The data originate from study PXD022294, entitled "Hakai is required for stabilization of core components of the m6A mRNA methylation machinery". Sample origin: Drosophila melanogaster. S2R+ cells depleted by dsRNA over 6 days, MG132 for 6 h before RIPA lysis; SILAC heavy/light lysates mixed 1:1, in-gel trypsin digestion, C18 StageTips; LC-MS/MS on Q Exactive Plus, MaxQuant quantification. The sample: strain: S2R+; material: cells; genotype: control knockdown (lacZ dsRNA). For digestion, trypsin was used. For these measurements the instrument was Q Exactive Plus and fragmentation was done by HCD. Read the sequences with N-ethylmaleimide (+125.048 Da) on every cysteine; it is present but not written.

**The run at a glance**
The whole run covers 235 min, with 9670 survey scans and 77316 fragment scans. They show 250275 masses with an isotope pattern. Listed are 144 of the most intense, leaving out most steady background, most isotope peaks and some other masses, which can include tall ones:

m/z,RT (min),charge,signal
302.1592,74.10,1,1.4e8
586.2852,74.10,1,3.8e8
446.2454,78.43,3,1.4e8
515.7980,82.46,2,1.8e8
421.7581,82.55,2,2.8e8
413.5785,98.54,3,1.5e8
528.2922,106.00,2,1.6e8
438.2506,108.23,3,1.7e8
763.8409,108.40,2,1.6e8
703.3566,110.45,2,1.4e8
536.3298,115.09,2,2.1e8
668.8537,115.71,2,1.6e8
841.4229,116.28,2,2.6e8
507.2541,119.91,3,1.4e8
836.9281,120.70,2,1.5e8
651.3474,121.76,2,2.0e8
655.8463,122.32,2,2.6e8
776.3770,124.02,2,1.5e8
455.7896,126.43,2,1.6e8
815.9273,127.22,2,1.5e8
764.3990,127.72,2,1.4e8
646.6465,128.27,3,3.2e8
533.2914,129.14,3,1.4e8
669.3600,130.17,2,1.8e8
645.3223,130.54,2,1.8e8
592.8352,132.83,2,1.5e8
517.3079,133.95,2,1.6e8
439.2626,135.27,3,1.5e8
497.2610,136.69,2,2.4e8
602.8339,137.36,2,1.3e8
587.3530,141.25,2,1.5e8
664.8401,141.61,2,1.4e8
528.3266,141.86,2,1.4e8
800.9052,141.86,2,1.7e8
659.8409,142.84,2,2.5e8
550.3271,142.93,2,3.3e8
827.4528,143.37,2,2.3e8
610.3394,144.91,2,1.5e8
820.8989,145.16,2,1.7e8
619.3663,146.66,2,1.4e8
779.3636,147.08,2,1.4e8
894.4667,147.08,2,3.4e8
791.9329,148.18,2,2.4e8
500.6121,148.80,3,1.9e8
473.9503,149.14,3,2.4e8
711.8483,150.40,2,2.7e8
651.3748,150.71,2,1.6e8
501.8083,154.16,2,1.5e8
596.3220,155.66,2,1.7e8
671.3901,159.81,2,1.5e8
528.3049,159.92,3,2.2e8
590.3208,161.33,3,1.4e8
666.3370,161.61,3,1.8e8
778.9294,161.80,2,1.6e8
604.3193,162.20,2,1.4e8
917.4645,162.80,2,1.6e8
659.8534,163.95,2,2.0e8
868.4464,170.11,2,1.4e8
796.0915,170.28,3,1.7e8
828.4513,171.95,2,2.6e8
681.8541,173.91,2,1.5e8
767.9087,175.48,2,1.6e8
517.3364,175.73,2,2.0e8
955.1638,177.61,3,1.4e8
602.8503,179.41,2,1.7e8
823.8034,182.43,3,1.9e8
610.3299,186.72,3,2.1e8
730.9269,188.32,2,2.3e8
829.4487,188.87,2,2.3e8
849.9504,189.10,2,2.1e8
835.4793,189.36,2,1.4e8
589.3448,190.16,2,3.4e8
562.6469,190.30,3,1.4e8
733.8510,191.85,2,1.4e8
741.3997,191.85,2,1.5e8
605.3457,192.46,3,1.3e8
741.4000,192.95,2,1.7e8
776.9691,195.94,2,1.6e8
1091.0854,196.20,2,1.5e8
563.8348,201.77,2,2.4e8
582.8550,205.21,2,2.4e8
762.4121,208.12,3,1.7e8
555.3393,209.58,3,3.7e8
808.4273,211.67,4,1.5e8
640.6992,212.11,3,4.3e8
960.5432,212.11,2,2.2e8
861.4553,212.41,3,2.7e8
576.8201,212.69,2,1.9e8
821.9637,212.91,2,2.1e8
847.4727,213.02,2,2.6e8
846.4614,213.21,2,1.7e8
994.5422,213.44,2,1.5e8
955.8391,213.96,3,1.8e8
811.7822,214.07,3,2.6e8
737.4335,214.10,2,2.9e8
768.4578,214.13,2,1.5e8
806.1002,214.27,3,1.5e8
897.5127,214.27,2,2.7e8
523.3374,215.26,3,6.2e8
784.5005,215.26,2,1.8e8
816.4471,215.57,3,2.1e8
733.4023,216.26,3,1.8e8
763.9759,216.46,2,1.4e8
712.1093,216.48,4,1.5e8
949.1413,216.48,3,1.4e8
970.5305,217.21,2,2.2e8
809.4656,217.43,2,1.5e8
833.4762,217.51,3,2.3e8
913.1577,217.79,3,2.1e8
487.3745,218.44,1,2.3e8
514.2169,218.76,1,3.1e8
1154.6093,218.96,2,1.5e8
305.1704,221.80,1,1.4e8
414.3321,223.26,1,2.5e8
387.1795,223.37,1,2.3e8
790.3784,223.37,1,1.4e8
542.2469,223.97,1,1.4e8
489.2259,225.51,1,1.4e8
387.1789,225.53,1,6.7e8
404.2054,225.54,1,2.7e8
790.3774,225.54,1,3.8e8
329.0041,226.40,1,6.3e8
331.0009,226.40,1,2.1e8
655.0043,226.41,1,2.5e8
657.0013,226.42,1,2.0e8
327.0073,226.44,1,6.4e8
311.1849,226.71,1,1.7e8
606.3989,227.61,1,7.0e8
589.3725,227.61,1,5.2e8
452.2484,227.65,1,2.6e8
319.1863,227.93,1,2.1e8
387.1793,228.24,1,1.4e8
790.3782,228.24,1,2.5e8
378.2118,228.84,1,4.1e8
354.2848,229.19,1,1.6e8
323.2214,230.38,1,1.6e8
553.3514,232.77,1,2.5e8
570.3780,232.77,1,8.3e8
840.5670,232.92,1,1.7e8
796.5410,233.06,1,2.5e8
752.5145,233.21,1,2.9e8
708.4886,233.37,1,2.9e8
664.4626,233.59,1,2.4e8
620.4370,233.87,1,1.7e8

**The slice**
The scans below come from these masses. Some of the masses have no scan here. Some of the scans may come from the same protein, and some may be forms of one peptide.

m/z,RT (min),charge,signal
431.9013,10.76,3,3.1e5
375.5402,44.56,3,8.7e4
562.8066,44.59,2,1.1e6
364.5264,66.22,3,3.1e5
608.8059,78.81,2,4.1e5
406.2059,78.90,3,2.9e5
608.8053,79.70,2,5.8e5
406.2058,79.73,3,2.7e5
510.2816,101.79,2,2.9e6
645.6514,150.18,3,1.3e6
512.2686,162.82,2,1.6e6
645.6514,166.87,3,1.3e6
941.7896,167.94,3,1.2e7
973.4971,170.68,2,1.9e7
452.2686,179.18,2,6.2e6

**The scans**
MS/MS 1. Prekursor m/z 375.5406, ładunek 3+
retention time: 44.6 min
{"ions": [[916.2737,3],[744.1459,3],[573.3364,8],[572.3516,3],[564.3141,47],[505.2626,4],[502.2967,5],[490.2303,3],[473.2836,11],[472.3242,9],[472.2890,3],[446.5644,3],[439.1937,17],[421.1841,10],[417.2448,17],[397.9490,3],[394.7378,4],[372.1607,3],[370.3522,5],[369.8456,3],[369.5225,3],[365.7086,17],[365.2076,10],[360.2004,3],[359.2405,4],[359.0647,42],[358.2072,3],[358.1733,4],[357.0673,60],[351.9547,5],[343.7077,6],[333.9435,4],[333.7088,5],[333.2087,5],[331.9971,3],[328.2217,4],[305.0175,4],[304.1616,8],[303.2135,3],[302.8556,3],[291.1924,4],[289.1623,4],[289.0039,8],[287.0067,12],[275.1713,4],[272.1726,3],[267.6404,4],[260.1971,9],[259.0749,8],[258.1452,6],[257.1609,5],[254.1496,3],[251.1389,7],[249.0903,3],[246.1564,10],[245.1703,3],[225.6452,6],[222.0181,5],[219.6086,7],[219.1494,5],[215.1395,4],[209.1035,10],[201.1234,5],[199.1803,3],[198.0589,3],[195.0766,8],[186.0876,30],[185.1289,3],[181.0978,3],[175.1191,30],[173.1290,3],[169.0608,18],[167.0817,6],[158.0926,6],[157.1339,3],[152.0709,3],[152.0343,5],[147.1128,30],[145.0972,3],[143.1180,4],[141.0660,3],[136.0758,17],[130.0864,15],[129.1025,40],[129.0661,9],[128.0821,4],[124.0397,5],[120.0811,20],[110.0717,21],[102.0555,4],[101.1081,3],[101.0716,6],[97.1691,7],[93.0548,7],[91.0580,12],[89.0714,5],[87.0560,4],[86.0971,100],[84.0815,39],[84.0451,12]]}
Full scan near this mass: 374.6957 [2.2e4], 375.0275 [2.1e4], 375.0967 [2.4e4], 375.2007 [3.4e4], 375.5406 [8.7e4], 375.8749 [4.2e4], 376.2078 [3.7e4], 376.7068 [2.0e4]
Plausible peptides:
#1 HAETIANIQK: fairly confident, 90%
Peak annotations:
  147.11 y1
  275.17 y2
  502.30 y4
  573.34 y5
  209.10 b2
  439.19 b4
  129.10 y1-H2O
  130.09 y1-NH3
  257.16 y2-H2O
  258.15 y2-NH3
  421.18 b4-H2O
  267.64 b5-H2O++
  84.05 imm(E-H2O)
  84.08 imm(K-NH3)
  86.10 imm(L/I)
  87.06 imm(N)
  101.07 imm(Q)
  101.11 imm(K)
  102.06 imm(E)
  110.07 imm(H)

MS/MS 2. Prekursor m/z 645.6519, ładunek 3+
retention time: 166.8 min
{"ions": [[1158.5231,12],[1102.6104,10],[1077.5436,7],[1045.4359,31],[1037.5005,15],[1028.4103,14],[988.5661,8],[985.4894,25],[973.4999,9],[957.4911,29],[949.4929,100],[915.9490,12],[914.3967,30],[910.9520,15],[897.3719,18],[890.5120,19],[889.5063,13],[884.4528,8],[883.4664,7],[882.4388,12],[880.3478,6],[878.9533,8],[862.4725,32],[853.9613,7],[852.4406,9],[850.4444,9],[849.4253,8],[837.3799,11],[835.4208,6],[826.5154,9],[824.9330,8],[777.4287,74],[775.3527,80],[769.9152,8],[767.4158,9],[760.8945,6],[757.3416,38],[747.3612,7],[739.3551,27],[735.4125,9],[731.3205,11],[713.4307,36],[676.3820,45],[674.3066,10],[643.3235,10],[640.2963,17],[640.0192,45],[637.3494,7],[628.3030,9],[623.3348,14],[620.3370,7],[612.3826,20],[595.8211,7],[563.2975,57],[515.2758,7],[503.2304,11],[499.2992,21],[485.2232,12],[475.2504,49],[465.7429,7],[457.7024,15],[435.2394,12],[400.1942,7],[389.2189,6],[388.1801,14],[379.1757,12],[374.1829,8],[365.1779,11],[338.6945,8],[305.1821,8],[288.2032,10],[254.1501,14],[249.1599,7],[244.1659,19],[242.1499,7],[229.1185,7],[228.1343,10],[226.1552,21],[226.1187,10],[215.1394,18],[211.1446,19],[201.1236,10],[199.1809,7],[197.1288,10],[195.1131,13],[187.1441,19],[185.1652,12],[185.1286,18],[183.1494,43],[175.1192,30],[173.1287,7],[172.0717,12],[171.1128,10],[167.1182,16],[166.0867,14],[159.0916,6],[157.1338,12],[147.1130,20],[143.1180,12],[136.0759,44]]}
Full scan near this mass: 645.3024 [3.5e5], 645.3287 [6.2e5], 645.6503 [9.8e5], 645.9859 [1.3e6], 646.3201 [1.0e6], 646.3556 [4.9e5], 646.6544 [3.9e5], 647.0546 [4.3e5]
Plausible peptides:
#1 NGDDLRQDMLTLQM[+15.9949]LR: confident, 99%
Peak annotations:
  175.12 y1
  288.20 y2
  435.24 y3
  563.30 y4
  676.38 y5
  338.69 y5++
  777.43 y6
  389.22 y6++
  890.51 y7
  767.42 y12++
  824.93 y13++
  882.44 y14++
  910.95 y15++
  172.07 b2
  914.40 b8
  457.70 b8++
  1045.44 b9
  1158.52 b10
  499.30 y4-CH4SO
  612.38 y5-CH4SO
  713.43 y6-CH4SO
  826.52 y7-CH4SO
  735.41 y12-CH4SO++
  850.44 y14-CH4SO++
  878.95 y15-CH4SO++
  897.37 b8-NH3
  1028.41 b9-NH3
  400.19 RQD internal

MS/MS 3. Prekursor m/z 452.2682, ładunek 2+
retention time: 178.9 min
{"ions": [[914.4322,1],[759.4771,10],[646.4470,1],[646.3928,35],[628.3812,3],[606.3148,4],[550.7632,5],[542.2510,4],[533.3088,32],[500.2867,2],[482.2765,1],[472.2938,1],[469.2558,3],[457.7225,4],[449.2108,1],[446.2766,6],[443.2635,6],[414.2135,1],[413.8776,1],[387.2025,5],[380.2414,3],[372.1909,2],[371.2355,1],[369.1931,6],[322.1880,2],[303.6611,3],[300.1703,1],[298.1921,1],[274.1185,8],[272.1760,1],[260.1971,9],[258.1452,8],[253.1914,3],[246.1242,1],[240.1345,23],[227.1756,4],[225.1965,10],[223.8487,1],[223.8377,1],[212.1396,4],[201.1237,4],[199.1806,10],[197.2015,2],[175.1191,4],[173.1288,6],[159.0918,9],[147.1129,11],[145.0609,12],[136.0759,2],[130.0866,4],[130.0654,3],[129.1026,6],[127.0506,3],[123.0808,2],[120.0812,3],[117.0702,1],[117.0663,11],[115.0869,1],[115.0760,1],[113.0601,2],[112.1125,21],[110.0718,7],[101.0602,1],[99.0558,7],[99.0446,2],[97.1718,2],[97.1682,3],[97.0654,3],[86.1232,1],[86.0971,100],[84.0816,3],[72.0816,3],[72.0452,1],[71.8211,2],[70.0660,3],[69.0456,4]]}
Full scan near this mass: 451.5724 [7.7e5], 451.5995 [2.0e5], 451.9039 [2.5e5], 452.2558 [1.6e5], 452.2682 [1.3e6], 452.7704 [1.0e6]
Plausible peptides:
#1 GSLLSWLK: confident, 99%
Peak annotations:
  147.11 y1
  260.20 y2
  446.28 y3
  533.31 y4
  646.39 y5
  759.48 y6
  380.24 y6++
  145.06 b2
  258.15 b3
  129.10 y1-H2O
  130.09 y1-NH3
  628.38 y5-H2O
  127.05 b2-H2O
  240.13 b3-H2O
  117.07 a2
  443.26 precursor-H2O++
  173.13 SL-CO internal
  199.18 LL-CO internal
  201.12 SL internal
  227.18 LL internal
  246.12 SW-CO internal
  272.18 WL-CO internal
  274.12 SW internal
  300.17 WL internal
  369.19 LSW-H2O internal
  387.20 LSW internal
  500.29 LLSW internal
  84.08 imm(K-NH3)
  86.10 imm(L/I)
  159.09 imm(W)

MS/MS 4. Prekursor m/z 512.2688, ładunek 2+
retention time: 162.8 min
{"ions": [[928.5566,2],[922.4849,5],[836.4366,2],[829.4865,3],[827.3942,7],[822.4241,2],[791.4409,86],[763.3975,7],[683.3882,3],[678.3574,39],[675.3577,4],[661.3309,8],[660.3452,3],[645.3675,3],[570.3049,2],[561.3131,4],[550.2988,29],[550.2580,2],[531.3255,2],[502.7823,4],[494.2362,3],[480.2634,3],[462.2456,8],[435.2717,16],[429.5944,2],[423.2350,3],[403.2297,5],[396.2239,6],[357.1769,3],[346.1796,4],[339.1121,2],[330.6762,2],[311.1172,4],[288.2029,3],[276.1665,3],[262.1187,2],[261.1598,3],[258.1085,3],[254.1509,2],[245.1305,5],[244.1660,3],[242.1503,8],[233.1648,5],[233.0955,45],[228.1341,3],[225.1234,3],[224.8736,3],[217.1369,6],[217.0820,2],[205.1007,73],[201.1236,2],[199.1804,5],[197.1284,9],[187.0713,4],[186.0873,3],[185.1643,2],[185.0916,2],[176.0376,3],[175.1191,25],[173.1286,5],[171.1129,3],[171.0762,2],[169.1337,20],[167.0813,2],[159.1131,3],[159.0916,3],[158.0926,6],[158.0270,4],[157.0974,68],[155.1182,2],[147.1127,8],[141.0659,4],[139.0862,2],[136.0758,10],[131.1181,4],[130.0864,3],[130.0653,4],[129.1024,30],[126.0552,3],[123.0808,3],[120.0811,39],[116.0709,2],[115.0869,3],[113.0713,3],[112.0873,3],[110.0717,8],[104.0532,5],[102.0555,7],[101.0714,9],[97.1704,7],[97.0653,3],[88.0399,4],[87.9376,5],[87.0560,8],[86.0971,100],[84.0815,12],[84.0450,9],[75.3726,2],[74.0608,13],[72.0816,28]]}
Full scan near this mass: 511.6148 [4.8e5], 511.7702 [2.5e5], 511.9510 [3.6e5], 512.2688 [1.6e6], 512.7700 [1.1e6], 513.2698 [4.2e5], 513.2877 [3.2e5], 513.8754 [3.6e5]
Plausible peptides:
#1 TMLQDFLR: confident, 99%
Peak annotations:
  175.12 y1
  288.20 y2
  435.27 y3
  550.30 y4
  678.36 y5
  791.44 y6
  396.22 y6++
  922.48 y7
  233.10 b2
  346.18 b3
  158.09 y1-NH3
  660.35 y5-H2O
  661.33 y5-NH3
  330.68 y5-H2O++
  74.06 a1
  205.10 a2
  217.14 ML-CO internal
  233.16 FL-CO internal
  242.15 LQ internal
  245.13 ML internal
  261.16 FL internal
  357.18 LQD internal
  84.05 imm(Q-NH3)
  86.10 imm(L/I)
  88.04 imm(D)
  101.07 imm(Q)
  104.05 imm(M)
  112.09 imm(R-NH3)
  120.08 imm(F)

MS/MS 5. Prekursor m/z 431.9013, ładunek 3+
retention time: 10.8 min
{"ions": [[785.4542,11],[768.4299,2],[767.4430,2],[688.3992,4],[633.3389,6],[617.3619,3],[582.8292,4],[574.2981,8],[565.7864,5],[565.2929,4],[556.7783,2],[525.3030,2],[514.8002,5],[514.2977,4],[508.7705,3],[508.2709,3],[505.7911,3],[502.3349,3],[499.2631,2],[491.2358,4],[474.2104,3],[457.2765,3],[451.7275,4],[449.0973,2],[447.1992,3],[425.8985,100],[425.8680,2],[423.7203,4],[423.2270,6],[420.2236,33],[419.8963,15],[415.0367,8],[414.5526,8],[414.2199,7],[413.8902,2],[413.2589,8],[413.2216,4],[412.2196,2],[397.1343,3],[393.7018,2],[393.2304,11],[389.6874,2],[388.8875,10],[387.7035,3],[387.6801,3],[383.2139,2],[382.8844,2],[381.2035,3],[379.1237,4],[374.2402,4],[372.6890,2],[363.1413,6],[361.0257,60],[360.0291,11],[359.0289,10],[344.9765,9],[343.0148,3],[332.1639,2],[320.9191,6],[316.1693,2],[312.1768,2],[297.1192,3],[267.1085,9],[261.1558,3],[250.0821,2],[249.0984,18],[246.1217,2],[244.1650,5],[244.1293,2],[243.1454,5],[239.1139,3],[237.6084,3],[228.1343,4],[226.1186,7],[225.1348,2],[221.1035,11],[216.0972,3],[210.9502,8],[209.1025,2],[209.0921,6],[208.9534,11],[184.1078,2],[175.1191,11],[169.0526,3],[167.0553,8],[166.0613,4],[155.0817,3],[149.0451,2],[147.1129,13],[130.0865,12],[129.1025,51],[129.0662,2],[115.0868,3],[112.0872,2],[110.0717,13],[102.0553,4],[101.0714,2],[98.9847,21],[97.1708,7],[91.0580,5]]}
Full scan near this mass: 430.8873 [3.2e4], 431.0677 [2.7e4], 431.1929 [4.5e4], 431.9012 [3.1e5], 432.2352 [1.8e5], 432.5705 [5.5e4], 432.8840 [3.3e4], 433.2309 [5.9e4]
Plausible peptides:
#1 EHNKPADKLNK: confident, 99%
Peak annotations:
  147.11 y1
  261.16 y2
  374.24 y3
  502.33 y4
  617.36 y5
  688.40 y6
  785.45 y7
  393.23 y7++
  457.28 y8++
  514.30 y9++
  582.83 y10++
  388.89 y10+++
  267.11 b2
  574.30 b10++
  129.10 y1-H2O
  130.09 y1-NH3
  243.15 y2-H2O
  244.13 y2-NH3
  767.44 y7-H2O
  768.43 y7-NH3
  249.10 b2-H2O
  363.14 b3-H2O
  491.24 b4-H2O
  246.12 b4-H2O++
  387.68 b7-H2O++
  451.73 b8-H2O++
  508.27 b9-H2O++
  565.29 b10-H2O++
  565.79 b10-NH3++
  102.06 a1
  239.11 a2
  425.90 precursor-H2O+++
  412.22 KPAD internal
  525.30 PADKL internal
  110.07 imm(H)
  508.77 b9-H2O++ isotope

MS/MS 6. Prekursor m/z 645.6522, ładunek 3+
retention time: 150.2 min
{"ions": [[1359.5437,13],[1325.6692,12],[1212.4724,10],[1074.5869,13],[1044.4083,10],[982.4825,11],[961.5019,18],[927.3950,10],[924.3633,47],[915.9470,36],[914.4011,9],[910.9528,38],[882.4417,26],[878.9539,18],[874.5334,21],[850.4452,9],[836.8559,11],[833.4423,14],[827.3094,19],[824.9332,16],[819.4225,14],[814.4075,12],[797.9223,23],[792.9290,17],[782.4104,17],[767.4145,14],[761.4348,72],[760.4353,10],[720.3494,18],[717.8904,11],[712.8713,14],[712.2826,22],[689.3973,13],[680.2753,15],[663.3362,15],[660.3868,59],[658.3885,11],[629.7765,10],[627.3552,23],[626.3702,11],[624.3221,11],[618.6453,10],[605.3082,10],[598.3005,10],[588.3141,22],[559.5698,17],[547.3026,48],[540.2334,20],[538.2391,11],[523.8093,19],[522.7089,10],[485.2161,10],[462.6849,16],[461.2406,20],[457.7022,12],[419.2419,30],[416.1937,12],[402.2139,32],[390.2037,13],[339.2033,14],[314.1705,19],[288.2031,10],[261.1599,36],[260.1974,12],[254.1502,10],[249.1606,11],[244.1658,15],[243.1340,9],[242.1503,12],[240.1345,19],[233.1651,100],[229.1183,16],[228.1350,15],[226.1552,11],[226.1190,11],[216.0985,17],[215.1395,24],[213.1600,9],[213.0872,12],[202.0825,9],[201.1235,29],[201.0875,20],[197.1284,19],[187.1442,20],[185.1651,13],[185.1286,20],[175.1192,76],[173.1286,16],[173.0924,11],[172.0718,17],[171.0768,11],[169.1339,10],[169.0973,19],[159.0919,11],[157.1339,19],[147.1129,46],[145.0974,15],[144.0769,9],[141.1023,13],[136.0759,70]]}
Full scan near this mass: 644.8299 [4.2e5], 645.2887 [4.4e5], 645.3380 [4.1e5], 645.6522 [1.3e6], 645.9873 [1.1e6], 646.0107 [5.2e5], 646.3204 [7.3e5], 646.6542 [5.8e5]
Same precursor as scan 2, but 17 min earlier. A modification may sit on another residue here, which would move the fragments between the two sites. The peaks in common include that scan's b8, b8++, y1, y2, y12++, y13++, y14++ and y15++.
Plausible peptides:
#1 NGDDLRQDM[+15.9949]LTLQMLR: confident, 99%
Peak annotations:
  175.12 y1
  288.20 y2
  419.24 y3
  547.30 y4
  660.39 y5
  761.43 y6
  767.41 y12++
  824.93 y13++
  882.44 y14++
  910.95 y15++
  172.07 b2
  914.40 b8
  457.70 b8++
  402.21 y3-NH3
  792.93 y13-CH4SO++
  850.45 y14-CH4SO++
  878.95 y15-CH4SO++
  1044.41 b9-NH3
  522.71 b9-NH3++
  629.78 b11-NH3++
  144.08 a2
  624.32 precursor-CH4SO+++

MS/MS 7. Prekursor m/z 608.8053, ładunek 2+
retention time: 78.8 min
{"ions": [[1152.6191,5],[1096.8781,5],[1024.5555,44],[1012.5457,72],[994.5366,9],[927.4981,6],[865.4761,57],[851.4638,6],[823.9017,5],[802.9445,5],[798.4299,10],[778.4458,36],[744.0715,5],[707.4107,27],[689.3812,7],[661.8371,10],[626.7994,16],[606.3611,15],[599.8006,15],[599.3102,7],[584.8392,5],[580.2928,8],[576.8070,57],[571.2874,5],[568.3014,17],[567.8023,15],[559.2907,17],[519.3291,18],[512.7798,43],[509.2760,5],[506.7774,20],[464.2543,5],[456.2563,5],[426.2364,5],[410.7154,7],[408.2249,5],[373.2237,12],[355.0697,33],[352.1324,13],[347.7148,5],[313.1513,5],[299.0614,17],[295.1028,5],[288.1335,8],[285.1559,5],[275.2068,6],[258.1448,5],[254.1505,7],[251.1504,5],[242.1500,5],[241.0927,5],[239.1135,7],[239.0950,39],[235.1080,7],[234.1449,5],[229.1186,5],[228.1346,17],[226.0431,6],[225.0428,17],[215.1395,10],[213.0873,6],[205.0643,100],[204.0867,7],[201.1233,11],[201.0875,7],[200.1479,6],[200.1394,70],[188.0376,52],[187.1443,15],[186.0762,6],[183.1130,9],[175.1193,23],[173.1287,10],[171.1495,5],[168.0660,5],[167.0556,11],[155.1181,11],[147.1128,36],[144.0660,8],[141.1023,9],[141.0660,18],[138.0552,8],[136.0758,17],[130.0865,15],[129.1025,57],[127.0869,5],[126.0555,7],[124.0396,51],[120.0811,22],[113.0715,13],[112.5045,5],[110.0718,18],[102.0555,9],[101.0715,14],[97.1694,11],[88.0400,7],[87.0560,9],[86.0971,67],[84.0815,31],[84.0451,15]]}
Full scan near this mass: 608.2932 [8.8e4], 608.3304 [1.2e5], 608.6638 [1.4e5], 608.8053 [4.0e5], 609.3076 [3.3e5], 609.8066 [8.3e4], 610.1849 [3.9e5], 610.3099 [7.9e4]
Plausible peptides:
#1 GM[+15.9949]FSATSPFKK: confident, 99%
Peak annotations:
  147.11 y1
  275.21 y2
  519.33 y4
  606.36 y5
  707.41 y6
  778.45 y7
  865.48 y8
  1012.55 y9
  506.78 y9++
  580.29 y10++
  205.06 b2
  352.13 b3
  129.10 y1-H2O
  130.09 y1-NH3
  994.54 y9-H2O
  571.29 y10-H2O++
  141.07 b2-CH4SO
  288.13 b3-CH4SO
  576.81 precursor-CH4SO++
  599.80 precursor-H2O++
  373.22 PFK internal
  84.08 imm(K-NH3)
  120.08 imm(F)

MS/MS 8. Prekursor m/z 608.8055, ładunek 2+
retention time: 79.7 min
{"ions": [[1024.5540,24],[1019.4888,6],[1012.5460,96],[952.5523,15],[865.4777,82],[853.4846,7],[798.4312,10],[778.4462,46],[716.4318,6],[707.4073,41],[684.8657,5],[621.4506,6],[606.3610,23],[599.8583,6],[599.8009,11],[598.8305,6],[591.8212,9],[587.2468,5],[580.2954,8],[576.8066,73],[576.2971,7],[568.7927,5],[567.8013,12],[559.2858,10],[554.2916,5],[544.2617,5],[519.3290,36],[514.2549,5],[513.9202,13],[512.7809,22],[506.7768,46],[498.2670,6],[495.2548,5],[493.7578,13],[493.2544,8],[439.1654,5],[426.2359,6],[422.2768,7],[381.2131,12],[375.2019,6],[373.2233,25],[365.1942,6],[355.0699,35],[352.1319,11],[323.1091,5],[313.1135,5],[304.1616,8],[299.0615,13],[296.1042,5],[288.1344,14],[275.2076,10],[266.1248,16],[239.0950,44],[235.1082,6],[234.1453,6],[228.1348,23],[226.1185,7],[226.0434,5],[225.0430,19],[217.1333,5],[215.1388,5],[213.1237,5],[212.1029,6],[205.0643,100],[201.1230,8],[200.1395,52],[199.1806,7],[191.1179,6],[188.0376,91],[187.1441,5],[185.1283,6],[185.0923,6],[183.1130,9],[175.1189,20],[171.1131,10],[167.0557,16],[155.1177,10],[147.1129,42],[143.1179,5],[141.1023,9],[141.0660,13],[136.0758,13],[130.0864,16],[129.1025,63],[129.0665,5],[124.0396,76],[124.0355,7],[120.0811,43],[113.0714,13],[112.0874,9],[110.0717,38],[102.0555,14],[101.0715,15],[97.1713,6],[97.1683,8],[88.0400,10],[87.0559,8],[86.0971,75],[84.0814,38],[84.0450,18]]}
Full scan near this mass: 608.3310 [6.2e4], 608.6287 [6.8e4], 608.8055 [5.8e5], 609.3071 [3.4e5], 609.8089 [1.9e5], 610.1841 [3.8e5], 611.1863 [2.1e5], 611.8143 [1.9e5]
Same precursor as scan 7. Recurring here: scan 7's y4, y5, y6, y7, y8, y9, y9++ and y10++.
Plausible peptides:
#1 GM[+15.9949]FSATSPFKK: confident, 99%
Peak annotations:
  147.11 y1
  275.21 y2
  422.28 y3
  519.33 y4
  606.36 y5
  707.41 y6
  778.45 y7
  865.48 y8
  1012.55 y9
  506.78 y9++
  580.30 y10++
  205.06 b2
  352.13 b3
  439.17 b4
  129.10 y1-H2O
  130.09 y1-NH3
  381.21 y7-NH3++
  498.27 y9-NH3++
  141.07 b2-CH4SO
  288.13 b3-CH4SO
  576.81 precursor-CH4SO++
  599.80 precursor-H2O++
  373.22 PFK internal
  84.08 imm(K-NH3)
  120.08 imm(F)

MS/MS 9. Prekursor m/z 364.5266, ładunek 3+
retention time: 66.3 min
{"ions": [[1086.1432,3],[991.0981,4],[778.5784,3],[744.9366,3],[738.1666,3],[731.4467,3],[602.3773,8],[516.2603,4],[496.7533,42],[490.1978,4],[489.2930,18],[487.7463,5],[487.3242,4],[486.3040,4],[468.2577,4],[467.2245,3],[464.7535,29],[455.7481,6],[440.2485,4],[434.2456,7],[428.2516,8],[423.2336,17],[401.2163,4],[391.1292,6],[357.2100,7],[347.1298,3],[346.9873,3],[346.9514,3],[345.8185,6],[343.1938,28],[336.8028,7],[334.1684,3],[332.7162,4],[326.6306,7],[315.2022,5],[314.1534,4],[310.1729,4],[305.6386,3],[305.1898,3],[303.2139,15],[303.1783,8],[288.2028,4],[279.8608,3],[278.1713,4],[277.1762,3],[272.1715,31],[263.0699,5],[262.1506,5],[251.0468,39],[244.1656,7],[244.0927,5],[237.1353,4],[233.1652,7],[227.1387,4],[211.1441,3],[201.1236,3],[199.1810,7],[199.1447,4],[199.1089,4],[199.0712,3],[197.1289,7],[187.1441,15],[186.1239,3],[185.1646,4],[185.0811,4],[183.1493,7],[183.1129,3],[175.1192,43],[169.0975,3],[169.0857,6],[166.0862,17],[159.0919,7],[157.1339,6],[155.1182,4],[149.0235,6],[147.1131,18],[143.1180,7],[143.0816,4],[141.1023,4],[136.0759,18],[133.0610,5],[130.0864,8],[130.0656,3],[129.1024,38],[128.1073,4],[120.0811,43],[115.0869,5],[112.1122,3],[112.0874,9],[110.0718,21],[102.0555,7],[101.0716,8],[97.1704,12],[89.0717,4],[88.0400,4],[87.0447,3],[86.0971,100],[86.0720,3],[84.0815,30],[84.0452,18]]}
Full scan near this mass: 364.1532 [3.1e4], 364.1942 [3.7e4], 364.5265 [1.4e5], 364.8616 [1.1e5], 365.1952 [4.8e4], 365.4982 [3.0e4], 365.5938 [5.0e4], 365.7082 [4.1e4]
Plausible peptides:
#1 VM[+15.9949]DQLWKR: leaning, 80%
Peak annotations:
  175.12 y1
  303.21 y2
  489.29 y3
  602.38 y4
  423.23 y6++
  496.75 y7++
  490.20 b4
  357.21 y5-NH3++
  464.75 y7-CH4SO++
  487.75 y7-H2O++
  183.11 b2-CH4SO
  343.19 precursor-CH4SO+++
  391.13 M[+15.9949]DQ internal
  84.05 imm(Q-NH3)
  84.08 imm(K-NH3)
  86.10 imm(L/I)
  88.04 imm(D)
  101.07 imm(Q)
  112.09 imm(R-NH3)
  159.09 imm(W)

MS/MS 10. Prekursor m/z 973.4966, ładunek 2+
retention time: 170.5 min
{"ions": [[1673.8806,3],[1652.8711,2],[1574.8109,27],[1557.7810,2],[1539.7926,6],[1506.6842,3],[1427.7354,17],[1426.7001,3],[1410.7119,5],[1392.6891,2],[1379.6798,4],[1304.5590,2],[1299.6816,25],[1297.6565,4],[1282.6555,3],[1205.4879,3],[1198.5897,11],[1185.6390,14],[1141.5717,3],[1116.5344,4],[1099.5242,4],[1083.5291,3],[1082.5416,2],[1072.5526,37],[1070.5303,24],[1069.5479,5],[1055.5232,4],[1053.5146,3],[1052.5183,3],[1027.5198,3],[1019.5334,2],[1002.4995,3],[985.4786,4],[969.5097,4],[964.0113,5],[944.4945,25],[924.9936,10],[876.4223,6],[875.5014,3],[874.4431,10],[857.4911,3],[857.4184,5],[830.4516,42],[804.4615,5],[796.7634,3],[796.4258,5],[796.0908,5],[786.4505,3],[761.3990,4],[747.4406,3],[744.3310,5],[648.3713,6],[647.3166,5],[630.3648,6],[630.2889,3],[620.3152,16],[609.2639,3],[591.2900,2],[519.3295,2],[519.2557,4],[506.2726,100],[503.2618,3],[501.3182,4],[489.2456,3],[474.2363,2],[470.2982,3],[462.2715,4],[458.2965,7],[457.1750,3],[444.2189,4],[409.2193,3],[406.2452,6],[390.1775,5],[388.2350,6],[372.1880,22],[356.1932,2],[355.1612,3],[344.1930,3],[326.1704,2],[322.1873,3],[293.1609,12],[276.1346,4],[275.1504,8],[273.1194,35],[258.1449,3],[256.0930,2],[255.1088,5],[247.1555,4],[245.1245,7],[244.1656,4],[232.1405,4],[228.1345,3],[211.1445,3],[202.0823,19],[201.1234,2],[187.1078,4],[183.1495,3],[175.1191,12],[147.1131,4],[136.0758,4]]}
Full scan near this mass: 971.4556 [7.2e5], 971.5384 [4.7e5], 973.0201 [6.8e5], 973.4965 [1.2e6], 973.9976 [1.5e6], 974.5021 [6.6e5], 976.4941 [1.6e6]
Plausible peptides:
#1 NSAVFQNIQNPLNPSFR: confident, 99%
Peak annotations:
  175.12 y1
  322.19 y2
  409.22 y3
  506.27 y4
  620.32 y5
  830.45 y7
  944.49 y8
  1072.55 y9
  1185.64 y10
  1299.68 y11
  1427.74 y12
  1574.81 y13
  1673.88 y14
  202.08 b2
  273.12 b3
  372.19 b4
  519.26 b5
  647.32 b6
  874.44 b8
  1002.50 b9
  1116.53 b10
  489.25 y4-NH3
  1055.52 y9-NH3
  1282.66 y11-NH3
  1410.71 y12-NH3
  1557.78 y13-NH3
  255.11 b3-H2O
  256.09 b3-NH3
  355.16 b4-NH3
  630.29 b6-NH3
  744.33 b7-NH3
  857.42 b8-NH3
  985.48 b9-NH3
  1099.52 b10-NH3
  245.12 a3
  344.19 a4
  183.15 PL-CO internal
  211.14 PL internal
  228.13 NI internal
  258.14 SAV internal
  276.13 FQ internal
  356.19 QNI internal
  390.18 FQN internal
  503.26 FQNI internal

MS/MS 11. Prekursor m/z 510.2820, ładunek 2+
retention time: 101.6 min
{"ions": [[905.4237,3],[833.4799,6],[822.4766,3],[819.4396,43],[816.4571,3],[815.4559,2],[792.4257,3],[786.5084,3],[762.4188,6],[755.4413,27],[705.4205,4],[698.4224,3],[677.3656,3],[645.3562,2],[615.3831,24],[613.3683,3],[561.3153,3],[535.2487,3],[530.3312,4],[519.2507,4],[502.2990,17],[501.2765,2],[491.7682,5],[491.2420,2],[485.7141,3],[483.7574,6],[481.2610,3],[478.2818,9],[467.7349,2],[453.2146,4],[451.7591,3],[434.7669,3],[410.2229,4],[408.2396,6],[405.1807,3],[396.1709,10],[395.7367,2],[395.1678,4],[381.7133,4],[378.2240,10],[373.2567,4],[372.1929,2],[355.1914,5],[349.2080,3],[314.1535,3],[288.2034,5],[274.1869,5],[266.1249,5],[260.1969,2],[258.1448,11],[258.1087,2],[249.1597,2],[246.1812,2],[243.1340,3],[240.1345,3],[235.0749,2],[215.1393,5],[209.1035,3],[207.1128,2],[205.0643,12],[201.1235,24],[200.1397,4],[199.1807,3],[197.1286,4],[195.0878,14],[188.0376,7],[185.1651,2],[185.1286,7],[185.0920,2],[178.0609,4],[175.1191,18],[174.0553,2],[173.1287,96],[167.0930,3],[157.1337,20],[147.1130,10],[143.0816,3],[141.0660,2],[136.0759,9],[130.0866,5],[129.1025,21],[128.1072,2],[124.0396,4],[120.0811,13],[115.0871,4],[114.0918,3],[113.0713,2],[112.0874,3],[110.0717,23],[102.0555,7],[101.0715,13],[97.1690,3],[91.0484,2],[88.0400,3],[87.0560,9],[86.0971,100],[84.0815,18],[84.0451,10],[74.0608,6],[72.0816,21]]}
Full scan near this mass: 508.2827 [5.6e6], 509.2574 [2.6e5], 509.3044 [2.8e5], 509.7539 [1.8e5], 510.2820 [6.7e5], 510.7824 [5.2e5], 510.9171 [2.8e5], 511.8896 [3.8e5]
Plausible peptides:
#1 SLGM[+15.9949]IEVVR: confident, 99%
Peak annotations:
  175.12 y1
  274.19 y2
  373.26 y3
  502.30 y4
  615.38 y5
  762.42 y6
  381.71 y6++
  819.44 y7
  410.22 y7++
  201.12 b2
  258.14 b3
  405.18 b4
  698.42 y6-CH4SO
  755.44 y7-CH4SO
  378.22 y7-CH4SO++
  240.13 b3-H2O
  173.13 a2
  478.28 precursor-CH4SO++
  501.28 precursor-H2O++
  205.06 GM[+15.9949] internal
  215.14 IE-CO internal
  243.13 IE internal
  72.08 imm(V)
  84.05 imm(E-H2O)
  86.10 imm(L/I)
  102.06 imm(E)
  112.09 imm(R-NH3)

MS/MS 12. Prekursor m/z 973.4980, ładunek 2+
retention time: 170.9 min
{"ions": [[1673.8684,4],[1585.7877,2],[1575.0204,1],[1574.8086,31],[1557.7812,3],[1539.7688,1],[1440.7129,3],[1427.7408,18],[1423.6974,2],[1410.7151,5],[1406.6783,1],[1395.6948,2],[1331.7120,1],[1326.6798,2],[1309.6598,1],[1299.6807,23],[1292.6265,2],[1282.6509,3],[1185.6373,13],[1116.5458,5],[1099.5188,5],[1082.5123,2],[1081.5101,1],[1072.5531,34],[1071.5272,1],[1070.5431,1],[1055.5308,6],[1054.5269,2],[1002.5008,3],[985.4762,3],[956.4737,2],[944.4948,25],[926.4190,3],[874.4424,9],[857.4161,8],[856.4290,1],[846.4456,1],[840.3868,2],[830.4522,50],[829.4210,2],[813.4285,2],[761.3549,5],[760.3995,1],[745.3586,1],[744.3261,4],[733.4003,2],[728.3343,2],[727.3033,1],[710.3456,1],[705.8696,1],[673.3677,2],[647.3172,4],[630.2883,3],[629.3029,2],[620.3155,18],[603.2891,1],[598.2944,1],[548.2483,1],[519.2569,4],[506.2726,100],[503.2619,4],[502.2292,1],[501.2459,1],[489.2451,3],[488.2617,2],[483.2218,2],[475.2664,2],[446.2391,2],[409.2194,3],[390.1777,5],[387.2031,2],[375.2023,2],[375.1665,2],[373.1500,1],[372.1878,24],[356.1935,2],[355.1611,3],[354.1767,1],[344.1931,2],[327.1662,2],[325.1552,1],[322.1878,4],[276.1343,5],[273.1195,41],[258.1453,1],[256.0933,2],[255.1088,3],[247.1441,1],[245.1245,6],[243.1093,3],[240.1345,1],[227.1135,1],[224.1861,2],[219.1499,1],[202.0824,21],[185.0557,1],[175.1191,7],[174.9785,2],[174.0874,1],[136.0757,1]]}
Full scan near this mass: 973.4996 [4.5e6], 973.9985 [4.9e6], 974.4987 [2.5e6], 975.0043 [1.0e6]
The same precursor as scan 10 and at about the same time. Shared peaks include scan 10's y7, y8, y9, y10, y11, y12, y13 and y14.
Plausible peptides:
#1 NSAVFQNIQNPLNPSFR: confident, 99%
Peak annotations:
  175.12 y1
  322.19 y2
  409.22 y3
  506.27 y4
  620.32 y5
  733.40 y6
  830.45 y7
  944.49 y8
  1072.55 y9
  1185.64 y10
  1299.68 y11
  1427.74 y12
  1574.81 y13
  1673.87 y14
  202.08 b2
  273.12 b3
  372.19 b4
  519.26 b5
  647.32 b6
  761.35 b7
  874.44 b8
  1002.50 b9
  1116.55 b10
  1326.68 b12
  1440.71 b13
  488.26 y4-H2O
  489.25 y4-NH3
  603.29 y5-NH3
  813.43 y7-NH3
  1055.53 y9-NH3
  1282.65 y11-NH3
  1410.72 y12-NH3
  1557.78 y13-NH3
  185.06 b2-NH3
  255.11 b3-H2O
  256.09 b3-NH3
  354.18 b4-H2O
  355.16 b4-NH3
  501.25 b5-H2O
  502.23 b5-NH3
  629.30 b6-H2O
  630.29 b6-NH3
  744.33 b7-NH3
  856.43 b8-H2O
  857.42 b8-NH3
  985.48 b9-NH3
  1099.52 b10-NH3
  1309.66 b12-NH3
  1423.70 b13-NH3
  174.09 a2
  245.12 a3
  344.19 a4
  846.45 a8
  219.15 VF-CO internal
  240.13 SAV-H2O internal
  243.11 QN internal
  247.14 VF internal
  258.15 SAV internal
  276.13 FQ internal
  356.19 QNI internal
  375.20 VFQ internal
  390.18 FQN internal
  446.24 AVFQ internal
  503.26 FQNI internal

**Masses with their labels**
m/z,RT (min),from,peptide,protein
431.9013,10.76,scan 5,EHNKPADKLNK,Pi3K92E
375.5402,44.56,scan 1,HAETIANIQK,Pi3K92E
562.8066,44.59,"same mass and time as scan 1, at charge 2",HAETIANIQK,Pi3K92E
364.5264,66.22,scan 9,VM[+15.9949]DQLWKR (uncertain),"Pi3K92E, if the peptide is right"
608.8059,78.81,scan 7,GM[+15.9949]FSATSPFKK,Pi3K92E
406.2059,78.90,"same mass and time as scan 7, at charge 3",GM[+15.9949]FSATSPFKK,Pi3K92E
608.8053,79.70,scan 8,GM[+15.9949]FSATSPFKK,Pi3K92E
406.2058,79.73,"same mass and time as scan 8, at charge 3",GM[+15.9949]FSATSPFKK,Pi3K92E
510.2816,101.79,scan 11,SLGM[+15.9949]IEVVR,Pi3K92E
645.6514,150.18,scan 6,NGDDLRQDM[+15.9949]LTLQMLR,Pi3K92E
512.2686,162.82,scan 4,TMLQDFLR,Pi3K92E
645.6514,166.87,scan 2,NGDDLRQDMLTLQM[+15.9949]LR,Pi3K92E
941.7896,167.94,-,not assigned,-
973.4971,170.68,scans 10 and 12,NSAVFQNIQNPLNPSFR,Pi3K92E
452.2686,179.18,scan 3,GSLLSWLK,Pi3K92E

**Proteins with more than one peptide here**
- Scans 1, 2, 3, 4, 5, 6, 7, 8, 10, 11 and 12: 8 peptides of phosphatidylinositol 3-kinase (Pi3K92E, H1ZY88). These scans cover residues 756-763, 767-783, 822-837, 863-881 and 884-913 of its 1088 residues. Scan 9 may belong here too.